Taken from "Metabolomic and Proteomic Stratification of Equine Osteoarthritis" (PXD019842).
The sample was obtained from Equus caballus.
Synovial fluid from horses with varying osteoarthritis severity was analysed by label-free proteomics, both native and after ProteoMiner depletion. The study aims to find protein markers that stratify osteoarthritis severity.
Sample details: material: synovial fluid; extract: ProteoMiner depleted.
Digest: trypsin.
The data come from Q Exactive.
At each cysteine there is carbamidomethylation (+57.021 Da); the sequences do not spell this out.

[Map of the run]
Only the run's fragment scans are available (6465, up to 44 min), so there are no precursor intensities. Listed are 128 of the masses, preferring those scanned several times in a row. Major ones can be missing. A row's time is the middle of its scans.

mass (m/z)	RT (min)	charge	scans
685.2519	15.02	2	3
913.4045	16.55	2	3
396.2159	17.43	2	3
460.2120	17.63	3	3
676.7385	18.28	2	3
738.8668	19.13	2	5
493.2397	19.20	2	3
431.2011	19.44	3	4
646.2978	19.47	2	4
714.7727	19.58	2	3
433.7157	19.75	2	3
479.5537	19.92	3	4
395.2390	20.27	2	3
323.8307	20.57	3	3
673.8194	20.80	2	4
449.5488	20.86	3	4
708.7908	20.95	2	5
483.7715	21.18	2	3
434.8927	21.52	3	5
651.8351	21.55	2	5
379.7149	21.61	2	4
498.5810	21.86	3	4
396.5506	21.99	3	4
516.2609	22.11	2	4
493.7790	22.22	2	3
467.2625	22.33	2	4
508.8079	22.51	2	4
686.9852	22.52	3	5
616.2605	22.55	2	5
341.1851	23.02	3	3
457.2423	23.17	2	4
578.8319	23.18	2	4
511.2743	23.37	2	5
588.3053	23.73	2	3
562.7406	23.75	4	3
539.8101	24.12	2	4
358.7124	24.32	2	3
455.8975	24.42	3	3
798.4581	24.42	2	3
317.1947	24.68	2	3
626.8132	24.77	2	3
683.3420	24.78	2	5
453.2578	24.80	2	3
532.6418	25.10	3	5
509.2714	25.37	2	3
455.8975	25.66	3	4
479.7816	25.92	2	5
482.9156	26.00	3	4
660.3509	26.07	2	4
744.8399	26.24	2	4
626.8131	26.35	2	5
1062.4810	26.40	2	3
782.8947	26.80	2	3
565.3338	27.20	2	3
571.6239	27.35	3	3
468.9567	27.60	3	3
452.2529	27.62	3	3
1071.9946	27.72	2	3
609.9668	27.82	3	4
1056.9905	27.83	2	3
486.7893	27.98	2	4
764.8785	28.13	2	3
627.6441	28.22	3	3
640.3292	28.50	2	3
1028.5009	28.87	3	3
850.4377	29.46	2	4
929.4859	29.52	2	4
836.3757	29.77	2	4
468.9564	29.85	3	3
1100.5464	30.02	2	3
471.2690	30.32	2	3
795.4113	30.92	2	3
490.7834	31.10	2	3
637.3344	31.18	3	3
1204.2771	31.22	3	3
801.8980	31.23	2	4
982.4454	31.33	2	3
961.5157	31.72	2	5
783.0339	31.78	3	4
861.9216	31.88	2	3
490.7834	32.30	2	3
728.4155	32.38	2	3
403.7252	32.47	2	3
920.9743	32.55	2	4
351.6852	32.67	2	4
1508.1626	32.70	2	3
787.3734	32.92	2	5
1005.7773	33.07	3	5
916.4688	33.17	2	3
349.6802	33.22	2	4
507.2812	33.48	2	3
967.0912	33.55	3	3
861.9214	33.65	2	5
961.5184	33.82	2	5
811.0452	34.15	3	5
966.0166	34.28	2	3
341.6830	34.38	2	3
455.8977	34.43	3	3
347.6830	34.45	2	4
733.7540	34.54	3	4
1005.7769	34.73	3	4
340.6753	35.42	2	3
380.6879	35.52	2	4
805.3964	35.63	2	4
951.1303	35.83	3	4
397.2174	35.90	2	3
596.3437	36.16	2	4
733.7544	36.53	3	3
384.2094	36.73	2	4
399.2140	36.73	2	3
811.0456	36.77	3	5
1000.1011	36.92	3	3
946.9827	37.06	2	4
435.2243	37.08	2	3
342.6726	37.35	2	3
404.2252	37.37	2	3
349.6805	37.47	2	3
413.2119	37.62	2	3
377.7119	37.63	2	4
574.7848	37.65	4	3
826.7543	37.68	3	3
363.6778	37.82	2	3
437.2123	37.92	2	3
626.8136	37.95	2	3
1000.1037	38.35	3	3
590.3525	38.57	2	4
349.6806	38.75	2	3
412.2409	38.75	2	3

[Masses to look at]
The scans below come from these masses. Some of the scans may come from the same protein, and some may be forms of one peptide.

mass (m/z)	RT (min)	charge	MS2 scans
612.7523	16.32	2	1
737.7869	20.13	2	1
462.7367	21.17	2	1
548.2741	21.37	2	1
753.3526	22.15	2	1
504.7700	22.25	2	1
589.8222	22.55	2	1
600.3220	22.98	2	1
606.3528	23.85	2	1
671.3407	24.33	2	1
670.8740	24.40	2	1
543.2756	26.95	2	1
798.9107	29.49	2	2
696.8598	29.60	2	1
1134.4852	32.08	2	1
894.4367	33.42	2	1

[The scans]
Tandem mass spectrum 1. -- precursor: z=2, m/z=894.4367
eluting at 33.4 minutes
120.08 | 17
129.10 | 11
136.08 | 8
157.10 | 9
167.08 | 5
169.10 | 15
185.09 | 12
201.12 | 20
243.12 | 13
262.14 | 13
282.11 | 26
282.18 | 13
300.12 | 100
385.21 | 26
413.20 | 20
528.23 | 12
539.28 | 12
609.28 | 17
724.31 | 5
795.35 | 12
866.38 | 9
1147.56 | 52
Assignment: DLPSDLPALAADFAEDK
Probability: 99%
Fragment matches: {"300.12": "int. PSD", "1147.56": "y11", "282.11": "int. PSD-H2O", "385.21": "a4", "201.12": "a2", "413.20": "b4", "609.28": "y5", "120.08": "immonium F", "169.10": "int. PA", "262.14": "y2", "282.18": "int. LPA", "539.28": "int. PALAAD", "185.09": "int. PS", "528.23": "b5", "795.35": "y7", "129.10": "y1-H2O", "157.10": "int. PS-CO", "866.38": "y8", "724.31": "y6", "167.08": "int. PS-H2O"}

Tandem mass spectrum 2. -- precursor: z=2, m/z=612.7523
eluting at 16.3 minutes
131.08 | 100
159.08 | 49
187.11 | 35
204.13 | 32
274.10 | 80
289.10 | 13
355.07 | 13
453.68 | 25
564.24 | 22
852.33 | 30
Assignment: SADVCQCAEGK
Probability: 99%
Fragment matches: {"131.08": "a2", "274.10": "b3", "159.08": "b2", "187.11": "y2-NH3", "204.13": "y2", "852.33": "y7", "564.24": "y5", "289.10": "int. CQ"}

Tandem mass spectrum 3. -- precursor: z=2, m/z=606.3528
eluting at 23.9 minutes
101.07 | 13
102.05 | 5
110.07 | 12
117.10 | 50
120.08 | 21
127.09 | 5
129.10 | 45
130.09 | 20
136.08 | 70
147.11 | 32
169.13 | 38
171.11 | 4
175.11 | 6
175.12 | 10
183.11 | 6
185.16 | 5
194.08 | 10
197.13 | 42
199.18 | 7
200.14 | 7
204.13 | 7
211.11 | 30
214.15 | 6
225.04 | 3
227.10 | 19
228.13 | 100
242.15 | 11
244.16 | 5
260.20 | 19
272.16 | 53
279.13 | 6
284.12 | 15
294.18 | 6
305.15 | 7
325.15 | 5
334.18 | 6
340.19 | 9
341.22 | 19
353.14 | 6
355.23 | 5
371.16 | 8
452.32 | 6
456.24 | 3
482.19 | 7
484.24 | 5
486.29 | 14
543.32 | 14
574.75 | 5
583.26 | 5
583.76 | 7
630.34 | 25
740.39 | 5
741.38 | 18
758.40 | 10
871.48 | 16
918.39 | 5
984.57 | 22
Assignment: VQLIQSGPELK
Probability: 99%
Fragment matches: {"228.13": "b2", "272.16": "y5(2+)", "129.10": "y1-H2O", "147.11": "y1", "211.11": "b2-NH3", "630.34": "y6", "984.57": "y9", "130.09": "y1-NH3", "260.20": "y2", "227.10": "int. PE", "341.22": "b3", "741.38": "y7-NH3", "871.48": "y8", "284.12": "int. GPE", "543.32": "y5", "486.29": "y4", "101.07": "immonium Q", "242.15": "int. QL", "758.40": "y7", "340.19": "int. PEL", "371.16": "int. SGPE", "200.14": "a2", "214.15": "int. QL-CO", "102.05": "immonium E", "740.39": "y7-H2O", "355.23": "int. QLI"}

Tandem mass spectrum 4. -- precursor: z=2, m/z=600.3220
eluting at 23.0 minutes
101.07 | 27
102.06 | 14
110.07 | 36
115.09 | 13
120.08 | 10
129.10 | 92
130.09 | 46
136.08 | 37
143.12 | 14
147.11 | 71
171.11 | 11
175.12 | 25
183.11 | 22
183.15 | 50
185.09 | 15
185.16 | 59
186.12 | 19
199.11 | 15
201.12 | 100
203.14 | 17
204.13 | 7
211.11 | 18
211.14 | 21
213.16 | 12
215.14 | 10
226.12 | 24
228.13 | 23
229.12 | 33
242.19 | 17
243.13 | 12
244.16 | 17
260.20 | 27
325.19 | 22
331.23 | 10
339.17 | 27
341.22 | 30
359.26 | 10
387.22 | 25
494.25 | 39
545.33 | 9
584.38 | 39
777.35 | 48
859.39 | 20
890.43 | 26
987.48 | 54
Assignment: LVPLAEDVHGK + a sodium ion in place of a proton (+21.982 Da) (site open)
Probability: 90%
Fragment matches: {"129.10": "y1-H2O", "147.11": "y1", "185.16": "a2", "987.48": "y9", "777.35": "y7", "130.09": "y1-NH3", "494.25": "y9(2+)", "110.07": "immonium H", "890.43": "y8", "186.12": "y2-H2O", "213.16": "b2", "204.13": "y2"}

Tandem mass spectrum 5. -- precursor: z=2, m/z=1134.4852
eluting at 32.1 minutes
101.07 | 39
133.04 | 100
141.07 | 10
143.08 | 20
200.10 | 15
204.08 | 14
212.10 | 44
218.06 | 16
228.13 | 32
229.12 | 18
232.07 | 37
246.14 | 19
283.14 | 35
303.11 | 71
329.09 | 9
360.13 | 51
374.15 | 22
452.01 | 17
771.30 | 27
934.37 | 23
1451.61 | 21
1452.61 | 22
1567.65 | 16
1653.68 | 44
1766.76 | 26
Assignment: no peptide assigned

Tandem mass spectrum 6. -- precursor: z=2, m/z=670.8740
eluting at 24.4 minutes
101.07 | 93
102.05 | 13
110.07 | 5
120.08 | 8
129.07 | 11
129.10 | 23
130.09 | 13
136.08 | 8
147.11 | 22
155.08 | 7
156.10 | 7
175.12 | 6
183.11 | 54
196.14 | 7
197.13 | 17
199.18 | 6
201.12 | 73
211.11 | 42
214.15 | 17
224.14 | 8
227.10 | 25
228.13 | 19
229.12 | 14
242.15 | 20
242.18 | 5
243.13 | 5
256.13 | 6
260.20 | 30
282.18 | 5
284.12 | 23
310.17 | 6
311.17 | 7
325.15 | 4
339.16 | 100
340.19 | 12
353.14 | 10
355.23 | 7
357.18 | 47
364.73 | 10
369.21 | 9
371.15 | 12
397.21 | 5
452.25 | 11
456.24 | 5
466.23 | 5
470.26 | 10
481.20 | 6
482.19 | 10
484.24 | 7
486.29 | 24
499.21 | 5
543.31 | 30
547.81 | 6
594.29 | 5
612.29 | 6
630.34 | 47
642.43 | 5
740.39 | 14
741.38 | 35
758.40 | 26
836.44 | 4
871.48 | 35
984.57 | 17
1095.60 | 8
Against scan 3, this peptide measures about 129.04 Da heavier. The peaks in common include that scan's y1, y2, y4, y5, y6, y7, y8 and y9. Shifted by that mass: scan 3's b2 to 357.18 (b3 here), b3 to 470.26 (b4 here).
Assignment: EVQLIQSGPELK
Probability: 99%
Fragment matches: {"339.16": "b3-H2O", "101.07": "immonium Q", "201.12": "a2", "357.18": "b3", "630.34": "y6", "211.11": "b2-H2O", "871.48": "y8", "741.38": "y7-NH3", "543.31": "y5", "260.20": "y2", "758.40": "y7", "227.10": "int. PE", "486.29": "y4", "284.12": "int. GPE", "129.10": "y1-H2O", "147.11": "y1", "242.15": "int. QL", "228.13": "int. VQ", "984.57": "y9", "214.15": "int. QL-CO", "740.39": "y7-H2O", "229.12": "b2", "102.05": "a1", "130.09": "y1-NH3", "371.15": "int. SGPE", "340.19": "int. PEL", "452.25": "b4-H2O", "470.26": "b4", "1095.60": "y10-NH3", "355.23": "int. QLI", "155.08": "int. GP", "547.81": "y10-H2O(2+)", "243.13": "int. EL", "397.21": "int. GPEL", "242.18": "y2-H2O"}

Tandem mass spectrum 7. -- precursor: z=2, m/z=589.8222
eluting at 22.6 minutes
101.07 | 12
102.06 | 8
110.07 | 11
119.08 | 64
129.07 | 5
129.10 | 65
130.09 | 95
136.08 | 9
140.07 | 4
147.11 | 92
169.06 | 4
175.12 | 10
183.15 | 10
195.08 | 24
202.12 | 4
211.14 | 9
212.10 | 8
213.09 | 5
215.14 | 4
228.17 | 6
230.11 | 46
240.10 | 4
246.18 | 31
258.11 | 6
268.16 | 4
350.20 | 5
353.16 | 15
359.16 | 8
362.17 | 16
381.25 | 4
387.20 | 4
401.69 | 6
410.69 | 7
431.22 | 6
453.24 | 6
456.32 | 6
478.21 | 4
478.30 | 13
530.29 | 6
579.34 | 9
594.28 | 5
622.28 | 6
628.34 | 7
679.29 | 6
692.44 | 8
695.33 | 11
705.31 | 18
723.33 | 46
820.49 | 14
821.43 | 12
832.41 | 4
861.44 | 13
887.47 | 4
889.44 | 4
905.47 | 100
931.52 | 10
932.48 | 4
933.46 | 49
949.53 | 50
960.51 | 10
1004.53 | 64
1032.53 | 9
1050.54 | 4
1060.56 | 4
Assignment: not identified

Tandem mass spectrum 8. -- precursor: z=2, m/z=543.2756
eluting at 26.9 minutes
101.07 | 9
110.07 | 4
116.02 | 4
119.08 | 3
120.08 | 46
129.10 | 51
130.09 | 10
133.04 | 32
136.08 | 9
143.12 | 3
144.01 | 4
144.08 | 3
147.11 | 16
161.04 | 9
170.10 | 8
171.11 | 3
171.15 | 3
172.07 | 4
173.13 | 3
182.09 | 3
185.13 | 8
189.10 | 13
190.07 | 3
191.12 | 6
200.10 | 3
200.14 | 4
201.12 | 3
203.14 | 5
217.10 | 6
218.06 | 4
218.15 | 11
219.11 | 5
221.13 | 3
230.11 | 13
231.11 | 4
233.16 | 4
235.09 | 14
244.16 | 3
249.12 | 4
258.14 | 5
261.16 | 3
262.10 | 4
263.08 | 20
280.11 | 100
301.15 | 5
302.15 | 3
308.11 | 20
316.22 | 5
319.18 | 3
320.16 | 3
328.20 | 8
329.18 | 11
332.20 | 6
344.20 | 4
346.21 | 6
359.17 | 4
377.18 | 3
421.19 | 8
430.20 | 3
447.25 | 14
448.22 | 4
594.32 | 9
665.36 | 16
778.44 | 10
Assignment: CFLAFTQAK
Probability: 99%
Fragment matches: {"280.11": "a2", "129.10": "y1-H2O", "120.08": "immonium F", "133.04": "a1", "308.11": "b2", "147.11": "y1", "665.36": "y6", "447.25": "y4", "230.11": "int. TQ", "329.18": "y3-NH3", "218.15": "y2", "778.44": "y7", "130.09": "y1-NH3", "101.07": "immonium Q", "594.32": "y5", "421.19": "b3", "185.13": "int. LA", "328.20": "y3-H2O", "332.20": "int. FLA", "191.12": "int. AF-CO", "346.21": "y3", "219.11": "int. AF", "301.15": "int. TQA", "233.16": "int. FL-CO", "231.11": "int. FT-H2O", "359.17": "int. FTQ-H2O", "249.12": "int. FT", "448.22": "int. AFTQ", "200.14": "y2-H2O", "200.10": "int. QA", "302.15": "int. AFT-H2O", "320.16": "int. AFT", "221.13": "int. FT-CO", "377.18": "int. FTQ", "261.16": "int. FL", "201.12": "y2-NH3"}

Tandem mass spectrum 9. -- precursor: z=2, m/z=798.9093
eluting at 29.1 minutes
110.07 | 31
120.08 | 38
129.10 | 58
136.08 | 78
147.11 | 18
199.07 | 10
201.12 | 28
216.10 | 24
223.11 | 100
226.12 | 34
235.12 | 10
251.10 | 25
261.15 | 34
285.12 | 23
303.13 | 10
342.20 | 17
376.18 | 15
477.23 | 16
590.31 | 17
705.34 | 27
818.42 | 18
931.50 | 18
Assignment: SYSQSILLDLTDNK
Probability: 99%
Fragment matches: {"223.11": "a2", "136.08": "immonium Y", "129.10": "y1-H2O", "261.15": "y2", "201.12": "int. SI", "705.34": "y6", "251.10": "b2", "216.10": "int. SQ", "285.12": "int. SQS-H2O", "147.11": "y1", "818.42": "y7", "931.50": "y8", "590.31": "y5", "342.20": "int. LLD", "477.23": "y4", "376.18": "y3", "303.13": "int. SQS"}

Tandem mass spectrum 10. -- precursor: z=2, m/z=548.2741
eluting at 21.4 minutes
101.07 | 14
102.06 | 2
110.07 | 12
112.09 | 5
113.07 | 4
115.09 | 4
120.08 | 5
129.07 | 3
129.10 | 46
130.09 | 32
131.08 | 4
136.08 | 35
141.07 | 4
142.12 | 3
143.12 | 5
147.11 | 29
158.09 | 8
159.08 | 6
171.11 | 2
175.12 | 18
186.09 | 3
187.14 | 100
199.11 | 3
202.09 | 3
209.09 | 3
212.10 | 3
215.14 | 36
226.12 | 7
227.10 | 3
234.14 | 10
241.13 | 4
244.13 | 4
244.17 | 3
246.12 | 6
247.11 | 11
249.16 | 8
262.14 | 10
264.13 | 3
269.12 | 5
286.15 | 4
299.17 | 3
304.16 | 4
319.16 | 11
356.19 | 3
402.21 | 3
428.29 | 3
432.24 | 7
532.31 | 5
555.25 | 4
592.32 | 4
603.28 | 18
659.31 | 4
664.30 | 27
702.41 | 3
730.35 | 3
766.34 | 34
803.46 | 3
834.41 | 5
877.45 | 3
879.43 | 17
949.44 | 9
Assignment: TGSRFDLGDK
Probability: 99%
Fragment matches: {"129.10": "y1-H2O", "130.09": "y1-NH3", "147.11": "y1", "664.30": "b6", "319.16": "y3", "262.14": "y2", "949.44": "b9", "432.24": "y4", "159.08": "b2", "120.08": "immonium F", "834.41": "b8", "112.09": "immonium R-NH3", "141.07": "b2-H2O", "131.08": "a2", "244.13": "y2-H2O", "402.21": "b4"}

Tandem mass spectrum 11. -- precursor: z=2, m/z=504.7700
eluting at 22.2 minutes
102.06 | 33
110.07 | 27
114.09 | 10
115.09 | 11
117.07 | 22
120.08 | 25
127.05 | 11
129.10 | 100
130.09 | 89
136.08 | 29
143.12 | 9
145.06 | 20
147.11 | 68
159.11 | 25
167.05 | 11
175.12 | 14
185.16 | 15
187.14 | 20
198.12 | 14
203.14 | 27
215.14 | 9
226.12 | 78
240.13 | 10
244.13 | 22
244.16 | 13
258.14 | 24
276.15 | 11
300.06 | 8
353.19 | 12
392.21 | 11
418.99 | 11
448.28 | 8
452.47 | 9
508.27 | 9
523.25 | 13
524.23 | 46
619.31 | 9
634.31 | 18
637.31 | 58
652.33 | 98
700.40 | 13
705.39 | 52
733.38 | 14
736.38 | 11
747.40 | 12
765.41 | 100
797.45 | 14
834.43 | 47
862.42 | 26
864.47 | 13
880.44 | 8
Assignment: unknown

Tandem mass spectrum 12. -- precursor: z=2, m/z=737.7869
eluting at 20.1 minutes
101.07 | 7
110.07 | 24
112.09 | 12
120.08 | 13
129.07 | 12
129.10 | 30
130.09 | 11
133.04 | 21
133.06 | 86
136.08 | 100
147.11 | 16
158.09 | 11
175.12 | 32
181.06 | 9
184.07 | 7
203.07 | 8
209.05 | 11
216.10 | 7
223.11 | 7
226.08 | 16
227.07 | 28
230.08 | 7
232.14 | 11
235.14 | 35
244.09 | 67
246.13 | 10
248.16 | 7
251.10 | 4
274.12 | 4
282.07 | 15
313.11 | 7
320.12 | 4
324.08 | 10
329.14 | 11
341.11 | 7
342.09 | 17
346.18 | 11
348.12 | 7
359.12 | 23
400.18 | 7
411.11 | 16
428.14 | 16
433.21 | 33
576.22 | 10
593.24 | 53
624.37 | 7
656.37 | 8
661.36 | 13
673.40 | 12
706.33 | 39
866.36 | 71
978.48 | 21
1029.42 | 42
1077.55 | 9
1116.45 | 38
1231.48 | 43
Assignment: DQDSYCLCSNGR
Probability: 99%
Fragment matches: {"136.08": "immonium Y", "866.36": "y7", "244.09": "b2", "593.24": "y5", "1231.48": "y10", "1029.42": "y8", "706.33": "y6", "1116.45": "y9", "433.21": "y4", "175.12": "y1", "227.07": "b2-NH3", "359.12": "b3", "133.04": "immonium C(cam)", "342.09": "b3-NH3", "428.14": "b4-H2O", "226.08": "b2-H2O", "112.09": "immonium R-NH3", "158.09": "y1-NH3", "346.18": "y3", "232.14": "y2", "576.22": "y5-NH3", "246.13": "int. CL-CO", "203.07": "int. DS", "101.07": "immonium Q", "216.10": "a2", "341.11": "b3-H2O", "223.11": "int. SY-CO", "251.10": "int. SY", "274.12": "int. CL"}

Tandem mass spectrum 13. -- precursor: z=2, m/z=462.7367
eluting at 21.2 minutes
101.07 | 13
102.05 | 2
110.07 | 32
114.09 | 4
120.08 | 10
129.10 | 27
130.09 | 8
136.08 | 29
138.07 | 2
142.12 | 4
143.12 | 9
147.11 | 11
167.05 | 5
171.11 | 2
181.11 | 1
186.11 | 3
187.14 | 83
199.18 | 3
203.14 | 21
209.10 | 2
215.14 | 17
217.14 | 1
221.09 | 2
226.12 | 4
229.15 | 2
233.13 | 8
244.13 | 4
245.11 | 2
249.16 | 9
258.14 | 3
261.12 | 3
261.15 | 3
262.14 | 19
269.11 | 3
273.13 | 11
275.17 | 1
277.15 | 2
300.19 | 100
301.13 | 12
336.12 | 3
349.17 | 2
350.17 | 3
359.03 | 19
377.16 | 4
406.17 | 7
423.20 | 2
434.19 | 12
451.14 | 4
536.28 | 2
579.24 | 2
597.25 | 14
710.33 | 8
Assignment: TLIYGDDK
Probability: 99%
Fragment matches: {"187.14": "a2", "136.08": "immonium Y", "129.10": "y1-H2O", "262.14": "y2", "215.14": "b2", "597.25": "y5", "434.19": "y4", "147.11": "y1", "130.09": "y1-NH3", "710.33": "y6", "451.14": "int. YGDD", "377.16": "y3", "244.13": "y2-H2O", "336.12": "int. YGD", "245.11": "y2-NH3", "579.24": "y5-H2O"}

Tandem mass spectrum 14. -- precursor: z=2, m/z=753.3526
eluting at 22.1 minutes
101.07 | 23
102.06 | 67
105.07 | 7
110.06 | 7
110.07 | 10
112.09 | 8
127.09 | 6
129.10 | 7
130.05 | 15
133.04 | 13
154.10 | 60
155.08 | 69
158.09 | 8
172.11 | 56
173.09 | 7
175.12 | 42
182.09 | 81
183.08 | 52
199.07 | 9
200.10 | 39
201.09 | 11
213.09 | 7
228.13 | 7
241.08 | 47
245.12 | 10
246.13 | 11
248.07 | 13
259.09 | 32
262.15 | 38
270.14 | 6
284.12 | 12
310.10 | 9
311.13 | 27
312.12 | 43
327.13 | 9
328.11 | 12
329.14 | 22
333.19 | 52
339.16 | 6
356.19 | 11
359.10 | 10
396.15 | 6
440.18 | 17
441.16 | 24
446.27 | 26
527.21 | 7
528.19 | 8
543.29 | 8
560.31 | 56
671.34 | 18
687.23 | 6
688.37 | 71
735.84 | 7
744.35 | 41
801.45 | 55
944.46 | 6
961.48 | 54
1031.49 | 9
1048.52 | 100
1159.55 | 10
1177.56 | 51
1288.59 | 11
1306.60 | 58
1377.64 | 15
Assignment: QAEESCLQNLASR
Probability: 99%
Fragment matches: {"1048.52": "y9", "182.09": "b2-H2O", "688.37": "y6", "102.06": "immonium E", "1306.60": "y11", "560.31": "y5", "172.11": "a2", "801.45": "y7", "961.48": "y8", "333.19": "y3", "183.08": "b2-NH3", "1177.56": "y10", "241.08": "int. EE-H2O", "312.12": "b3-NH3", "175.12": "y1", "744.35": "p-H2O(2+)", "200.10": "b2", "262.15": "y2", "259.09": "int. EE", "311.13": "b3-H2O", "446.27": "y4", "441.16": "b4-NH3", "101.07": "a1", "329.14": "b3", "671.34": "y6-NH3", "440.18": "b4-H2O", "1377.64": "y12", "133.04": "immonium C(cam)", "248.07": "int. SC", "201.09": "int. AE", "356.19": "int. LQN", "1288.59": "y11-H2O", "245.12": "y2-NH3", "1159.55": "y10-H2O", "1031.49": "y9-NH3", "528.19": "b5-NH3", "158.09": "y1-NH3", "543.29": "y5-NH3", "112.09": "immonium R-NH3", "228.13": "int. NL", "527.21": "b5-H2O", "173.09": "int. AE-CO", "687.23": "b6-H2O", "944.46": "y8-NH3"}

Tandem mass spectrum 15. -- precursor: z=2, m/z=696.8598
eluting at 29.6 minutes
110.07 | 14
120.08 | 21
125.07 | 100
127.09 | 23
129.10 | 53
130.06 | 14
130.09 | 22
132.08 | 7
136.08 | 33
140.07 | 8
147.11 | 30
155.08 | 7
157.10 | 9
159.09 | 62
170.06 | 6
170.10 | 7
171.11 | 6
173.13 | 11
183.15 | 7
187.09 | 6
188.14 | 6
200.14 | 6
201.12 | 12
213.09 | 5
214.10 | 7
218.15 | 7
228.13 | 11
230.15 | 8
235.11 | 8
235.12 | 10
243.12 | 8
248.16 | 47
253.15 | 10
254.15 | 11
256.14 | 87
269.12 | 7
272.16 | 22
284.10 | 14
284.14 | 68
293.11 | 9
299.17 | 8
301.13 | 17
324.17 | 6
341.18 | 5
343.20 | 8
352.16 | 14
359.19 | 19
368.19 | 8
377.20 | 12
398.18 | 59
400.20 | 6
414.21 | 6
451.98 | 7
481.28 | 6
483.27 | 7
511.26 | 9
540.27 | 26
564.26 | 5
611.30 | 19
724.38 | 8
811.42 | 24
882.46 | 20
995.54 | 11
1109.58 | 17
Assignment: PWNLASLAYETK
Probability: 99%
Fragment matches: {"256.14": "a2", "284.14": "b2", "159.09": "immonium W", "398.18": "b3", "129.10": "y1-H2O", "248.16": "y2", "136.08": "immonium Y", "147.11": "y1", "540.27": "y4", "811.42": "y7", "130.09": "y1-NH3", "272.16": "int. LAS", "882.46": "y8", "359.19": "y3-H2O", "611.30": "y5", "301.13": "int. WN", "1109.58": "y10", "377.20": "y3", "201.12": "int. SL", "173.13": "int. SL-CO", "995.54": "y9", "228.13": "int. NL", "254.15": "int. LAS-H2O", "511.26": "b4", "293.11": "int. YE", "343.20": "int. ASLA", "299.17": "int. NLA", "724.38": "y6", "230.15": "y2-H2O", "235.11": "int. AY", "483.27": "a4", "200.14": "int. NL-CO", "414.21": "int. WNL"}

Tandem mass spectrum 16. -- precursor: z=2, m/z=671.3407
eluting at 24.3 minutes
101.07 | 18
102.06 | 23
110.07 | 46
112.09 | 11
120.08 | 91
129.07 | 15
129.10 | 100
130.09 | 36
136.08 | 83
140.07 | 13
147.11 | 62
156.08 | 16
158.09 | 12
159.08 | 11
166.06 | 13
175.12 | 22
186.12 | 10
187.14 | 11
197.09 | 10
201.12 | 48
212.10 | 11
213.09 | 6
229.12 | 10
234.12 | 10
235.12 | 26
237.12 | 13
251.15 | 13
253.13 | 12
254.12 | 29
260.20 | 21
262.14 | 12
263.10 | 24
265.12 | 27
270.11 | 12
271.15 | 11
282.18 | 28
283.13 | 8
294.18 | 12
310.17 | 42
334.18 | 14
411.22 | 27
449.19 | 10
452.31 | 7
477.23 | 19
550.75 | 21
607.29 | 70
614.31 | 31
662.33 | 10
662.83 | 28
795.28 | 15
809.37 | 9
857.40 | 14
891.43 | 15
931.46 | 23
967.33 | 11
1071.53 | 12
Assignment: NRLTPYADELK and a sodium ion in place of a proton (+21.982 Da), position not fixed by the fragments
Probability: 90%
Fragment matches: {"129.10": "y1-H2O", "136.08": "immonium Y", "147.11": "y1", "130.09": "y1-NH3", "614.31": "y10(2+)", "254.12": "b2-NH3", "662.83": "p-NH3(2+)", "411.22": "y3", "931.46": "b8", "260.20": "y2", "857.40": "y7", "1071.53": "y9", "271.15": "b2", "112.09": "immonium R-NH3", "662.33": "p-H2O(2+)"}

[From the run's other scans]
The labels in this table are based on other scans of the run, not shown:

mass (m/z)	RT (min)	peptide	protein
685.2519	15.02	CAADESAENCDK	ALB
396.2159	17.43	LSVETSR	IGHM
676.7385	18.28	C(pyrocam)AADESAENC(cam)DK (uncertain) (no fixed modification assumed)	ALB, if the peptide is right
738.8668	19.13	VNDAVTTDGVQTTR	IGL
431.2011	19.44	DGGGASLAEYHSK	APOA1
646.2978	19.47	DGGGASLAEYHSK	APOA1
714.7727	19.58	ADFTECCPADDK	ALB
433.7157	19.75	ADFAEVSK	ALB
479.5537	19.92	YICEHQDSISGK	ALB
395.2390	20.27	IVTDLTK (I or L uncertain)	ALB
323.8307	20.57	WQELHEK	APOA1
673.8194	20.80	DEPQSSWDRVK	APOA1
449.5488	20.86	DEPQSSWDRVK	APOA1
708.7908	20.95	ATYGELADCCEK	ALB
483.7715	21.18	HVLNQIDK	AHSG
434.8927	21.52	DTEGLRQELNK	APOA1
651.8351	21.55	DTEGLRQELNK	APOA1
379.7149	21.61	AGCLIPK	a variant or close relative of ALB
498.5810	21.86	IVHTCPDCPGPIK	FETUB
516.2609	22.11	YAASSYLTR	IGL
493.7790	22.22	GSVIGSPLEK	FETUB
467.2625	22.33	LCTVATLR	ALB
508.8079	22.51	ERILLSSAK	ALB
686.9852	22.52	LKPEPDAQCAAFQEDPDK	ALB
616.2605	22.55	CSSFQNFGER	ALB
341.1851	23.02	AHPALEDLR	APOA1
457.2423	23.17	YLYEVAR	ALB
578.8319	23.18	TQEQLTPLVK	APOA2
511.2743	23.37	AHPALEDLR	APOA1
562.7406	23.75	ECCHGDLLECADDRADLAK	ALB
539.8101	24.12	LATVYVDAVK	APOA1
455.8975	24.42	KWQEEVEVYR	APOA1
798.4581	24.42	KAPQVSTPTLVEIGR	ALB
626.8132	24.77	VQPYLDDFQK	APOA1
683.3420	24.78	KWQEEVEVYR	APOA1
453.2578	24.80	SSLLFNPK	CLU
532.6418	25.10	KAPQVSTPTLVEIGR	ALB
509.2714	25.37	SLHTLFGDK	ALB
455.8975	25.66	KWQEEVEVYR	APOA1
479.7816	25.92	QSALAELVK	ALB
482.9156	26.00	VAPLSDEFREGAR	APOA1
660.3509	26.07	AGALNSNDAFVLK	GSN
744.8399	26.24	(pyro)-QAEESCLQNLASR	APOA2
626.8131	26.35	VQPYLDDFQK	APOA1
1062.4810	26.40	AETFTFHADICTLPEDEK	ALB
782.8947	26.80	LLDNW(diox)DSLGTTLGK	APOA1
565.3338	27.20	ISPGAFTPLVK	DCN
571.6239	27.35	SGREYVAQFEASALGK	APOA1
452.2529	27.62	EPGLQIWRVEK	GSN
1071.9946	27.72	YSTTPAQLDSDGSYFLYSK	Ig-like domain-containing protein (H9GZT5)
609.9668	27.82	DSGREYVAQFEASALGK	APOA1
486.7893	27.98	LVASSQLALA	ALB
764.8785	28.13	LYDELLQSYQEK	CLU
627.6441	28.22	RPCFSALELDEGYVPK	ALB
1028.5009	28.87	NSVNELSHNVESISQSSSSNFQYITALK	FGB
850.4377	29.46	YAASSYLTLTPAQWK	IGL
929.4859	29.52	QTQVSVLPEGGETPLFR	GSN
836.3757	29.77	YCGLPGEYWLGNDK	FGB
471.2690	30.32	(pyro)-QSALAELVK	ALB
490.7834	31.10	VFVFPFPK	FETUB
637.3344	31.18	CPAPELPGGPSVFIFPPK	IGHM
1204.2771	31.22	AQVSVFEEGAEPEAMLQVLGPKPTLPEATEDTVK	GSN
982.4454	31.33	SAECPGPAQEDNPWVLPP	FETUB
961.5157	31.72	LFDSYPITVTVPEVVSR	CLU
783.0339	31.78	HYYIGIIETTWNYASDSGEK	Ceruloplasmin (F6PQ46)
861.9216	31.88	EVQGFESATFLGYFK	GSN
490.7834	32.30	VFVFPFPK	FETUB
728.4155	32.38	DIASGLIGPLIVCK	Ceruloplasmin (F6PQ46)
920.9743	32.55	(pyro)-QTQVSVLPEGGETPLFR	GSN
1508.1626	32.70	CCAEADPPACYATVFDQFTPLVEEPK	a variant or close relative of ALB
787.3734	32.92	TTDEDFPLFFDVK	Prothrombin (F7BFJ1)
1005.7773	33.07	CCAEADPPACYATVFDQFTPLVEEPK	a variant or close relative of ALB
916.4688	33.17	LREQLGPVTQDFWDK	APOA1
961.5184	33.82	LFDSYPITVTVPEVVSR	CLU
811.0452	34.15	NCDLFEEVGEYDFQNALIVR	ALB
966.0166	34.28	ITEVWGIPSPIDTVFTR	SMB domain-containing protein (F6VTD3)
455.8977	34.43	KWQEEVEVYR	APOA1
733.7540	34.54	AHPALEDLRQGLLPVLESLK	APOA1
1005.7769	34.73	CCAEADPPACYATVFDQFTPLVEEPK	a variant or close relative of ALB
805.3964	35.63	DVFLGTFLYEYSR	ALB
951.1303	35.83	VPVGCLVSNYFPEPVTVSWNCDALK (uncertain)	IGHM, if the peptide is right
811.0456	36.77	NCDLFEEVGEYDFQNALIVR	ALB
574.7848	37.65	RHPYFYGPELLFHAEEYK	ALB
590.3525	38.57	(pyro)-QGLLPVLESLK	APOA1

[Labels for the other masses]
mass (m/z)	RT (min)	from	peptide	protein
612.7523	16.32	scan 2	SADVCQCAEGK	C4a anaphylatoxin (A0A9L0R7H5)
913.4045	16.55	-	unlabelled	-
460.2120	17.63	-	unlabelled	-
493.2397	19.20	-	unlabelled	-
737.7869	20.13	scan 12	DQDSYCLCSNGR	A2M
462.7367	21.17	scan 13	TLIYGDDK	IGL
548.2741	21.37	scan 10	TGSRFDLGDK	Complement C2 (A0A3Q2IDE0)
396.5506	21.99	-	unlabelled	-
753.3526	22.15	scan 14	QAEESCLQNLASR	APOA2
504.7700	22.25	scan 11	unlabelled	-
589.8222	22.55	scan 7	unlabelled	-
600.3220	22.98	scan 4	LVPLAEDVHGK and a sodium ion in place of a proton (+21.982 Da), position not fixed by the fragments	APOA4
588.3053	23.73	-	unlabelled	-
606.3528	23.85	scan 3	VQLIQSGPELK	Ig-like domain-containing protein (A0A3Q2H306)
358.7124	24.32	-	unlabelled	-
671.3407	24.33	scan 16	NRLTPYADELK, carrying a sodium ion in place of a proton (+21.982 Da) at an undetermined site	APOA4
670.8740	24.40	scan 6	EVQLIQSGPELK	Ig-like domain-containing protein (A0A3Q2H306)
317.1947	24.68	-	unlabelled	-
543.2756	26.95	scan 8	CFLAFTQAK	CLEC3B
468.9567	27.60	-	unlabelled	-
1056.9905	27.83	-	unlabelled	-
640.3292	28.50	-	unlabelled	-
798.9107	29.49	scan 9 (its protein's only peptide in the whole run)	SYSQSILLDLTDNK	CD109 (rests on one peptide)
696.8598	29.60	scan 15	PWNLASLAYETK	C9
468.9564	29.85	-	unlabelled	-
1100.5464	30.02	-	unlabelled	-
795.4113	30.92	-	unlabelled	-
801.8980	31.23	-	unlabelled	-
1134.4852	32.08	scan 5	unlabelled	-
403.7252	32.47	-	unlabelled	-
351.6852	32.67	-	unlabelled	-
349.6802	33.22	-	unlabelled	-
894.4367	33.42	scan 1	DLPSDLPALAADFAEDK	ALB
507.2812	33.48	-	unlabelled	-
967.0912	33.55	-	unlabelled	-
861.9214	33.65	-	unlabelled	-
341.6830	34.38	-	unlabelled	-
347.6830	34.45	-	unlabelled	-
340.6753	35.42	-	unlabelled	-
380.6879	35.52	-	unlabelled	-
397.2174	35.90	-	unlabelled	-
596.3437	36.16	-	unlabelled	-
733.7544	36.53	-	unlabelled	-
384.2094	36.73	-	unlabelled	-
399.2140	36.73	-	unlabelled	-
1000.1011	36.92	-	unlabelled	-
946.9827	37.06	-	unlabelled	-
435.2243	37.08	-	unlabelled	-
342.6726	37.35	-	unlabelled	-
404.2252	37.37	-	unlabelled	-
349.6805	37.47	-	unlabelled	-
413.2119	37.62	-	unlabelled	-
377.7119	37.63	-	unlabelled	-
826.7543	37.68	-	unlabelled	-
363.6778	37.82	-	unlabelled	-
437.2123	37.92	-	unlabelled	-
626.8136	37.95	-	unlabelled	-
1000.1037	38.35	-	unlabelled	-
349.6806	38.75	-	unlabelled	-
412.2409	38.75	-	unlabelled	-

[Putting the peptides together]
- Scans 3 and 6: 2 peptides of Ig-like domain-containing protein (A0A3Q2H306). These scans cover residues 1-12 of its 101 residues.
- Scans 4 and 16: 2 peptides of Apolipoprotein A-IV (APOA4, A0A5F5PEE6). These scans cover residues 199-209 and 267-277 of its 381 residues.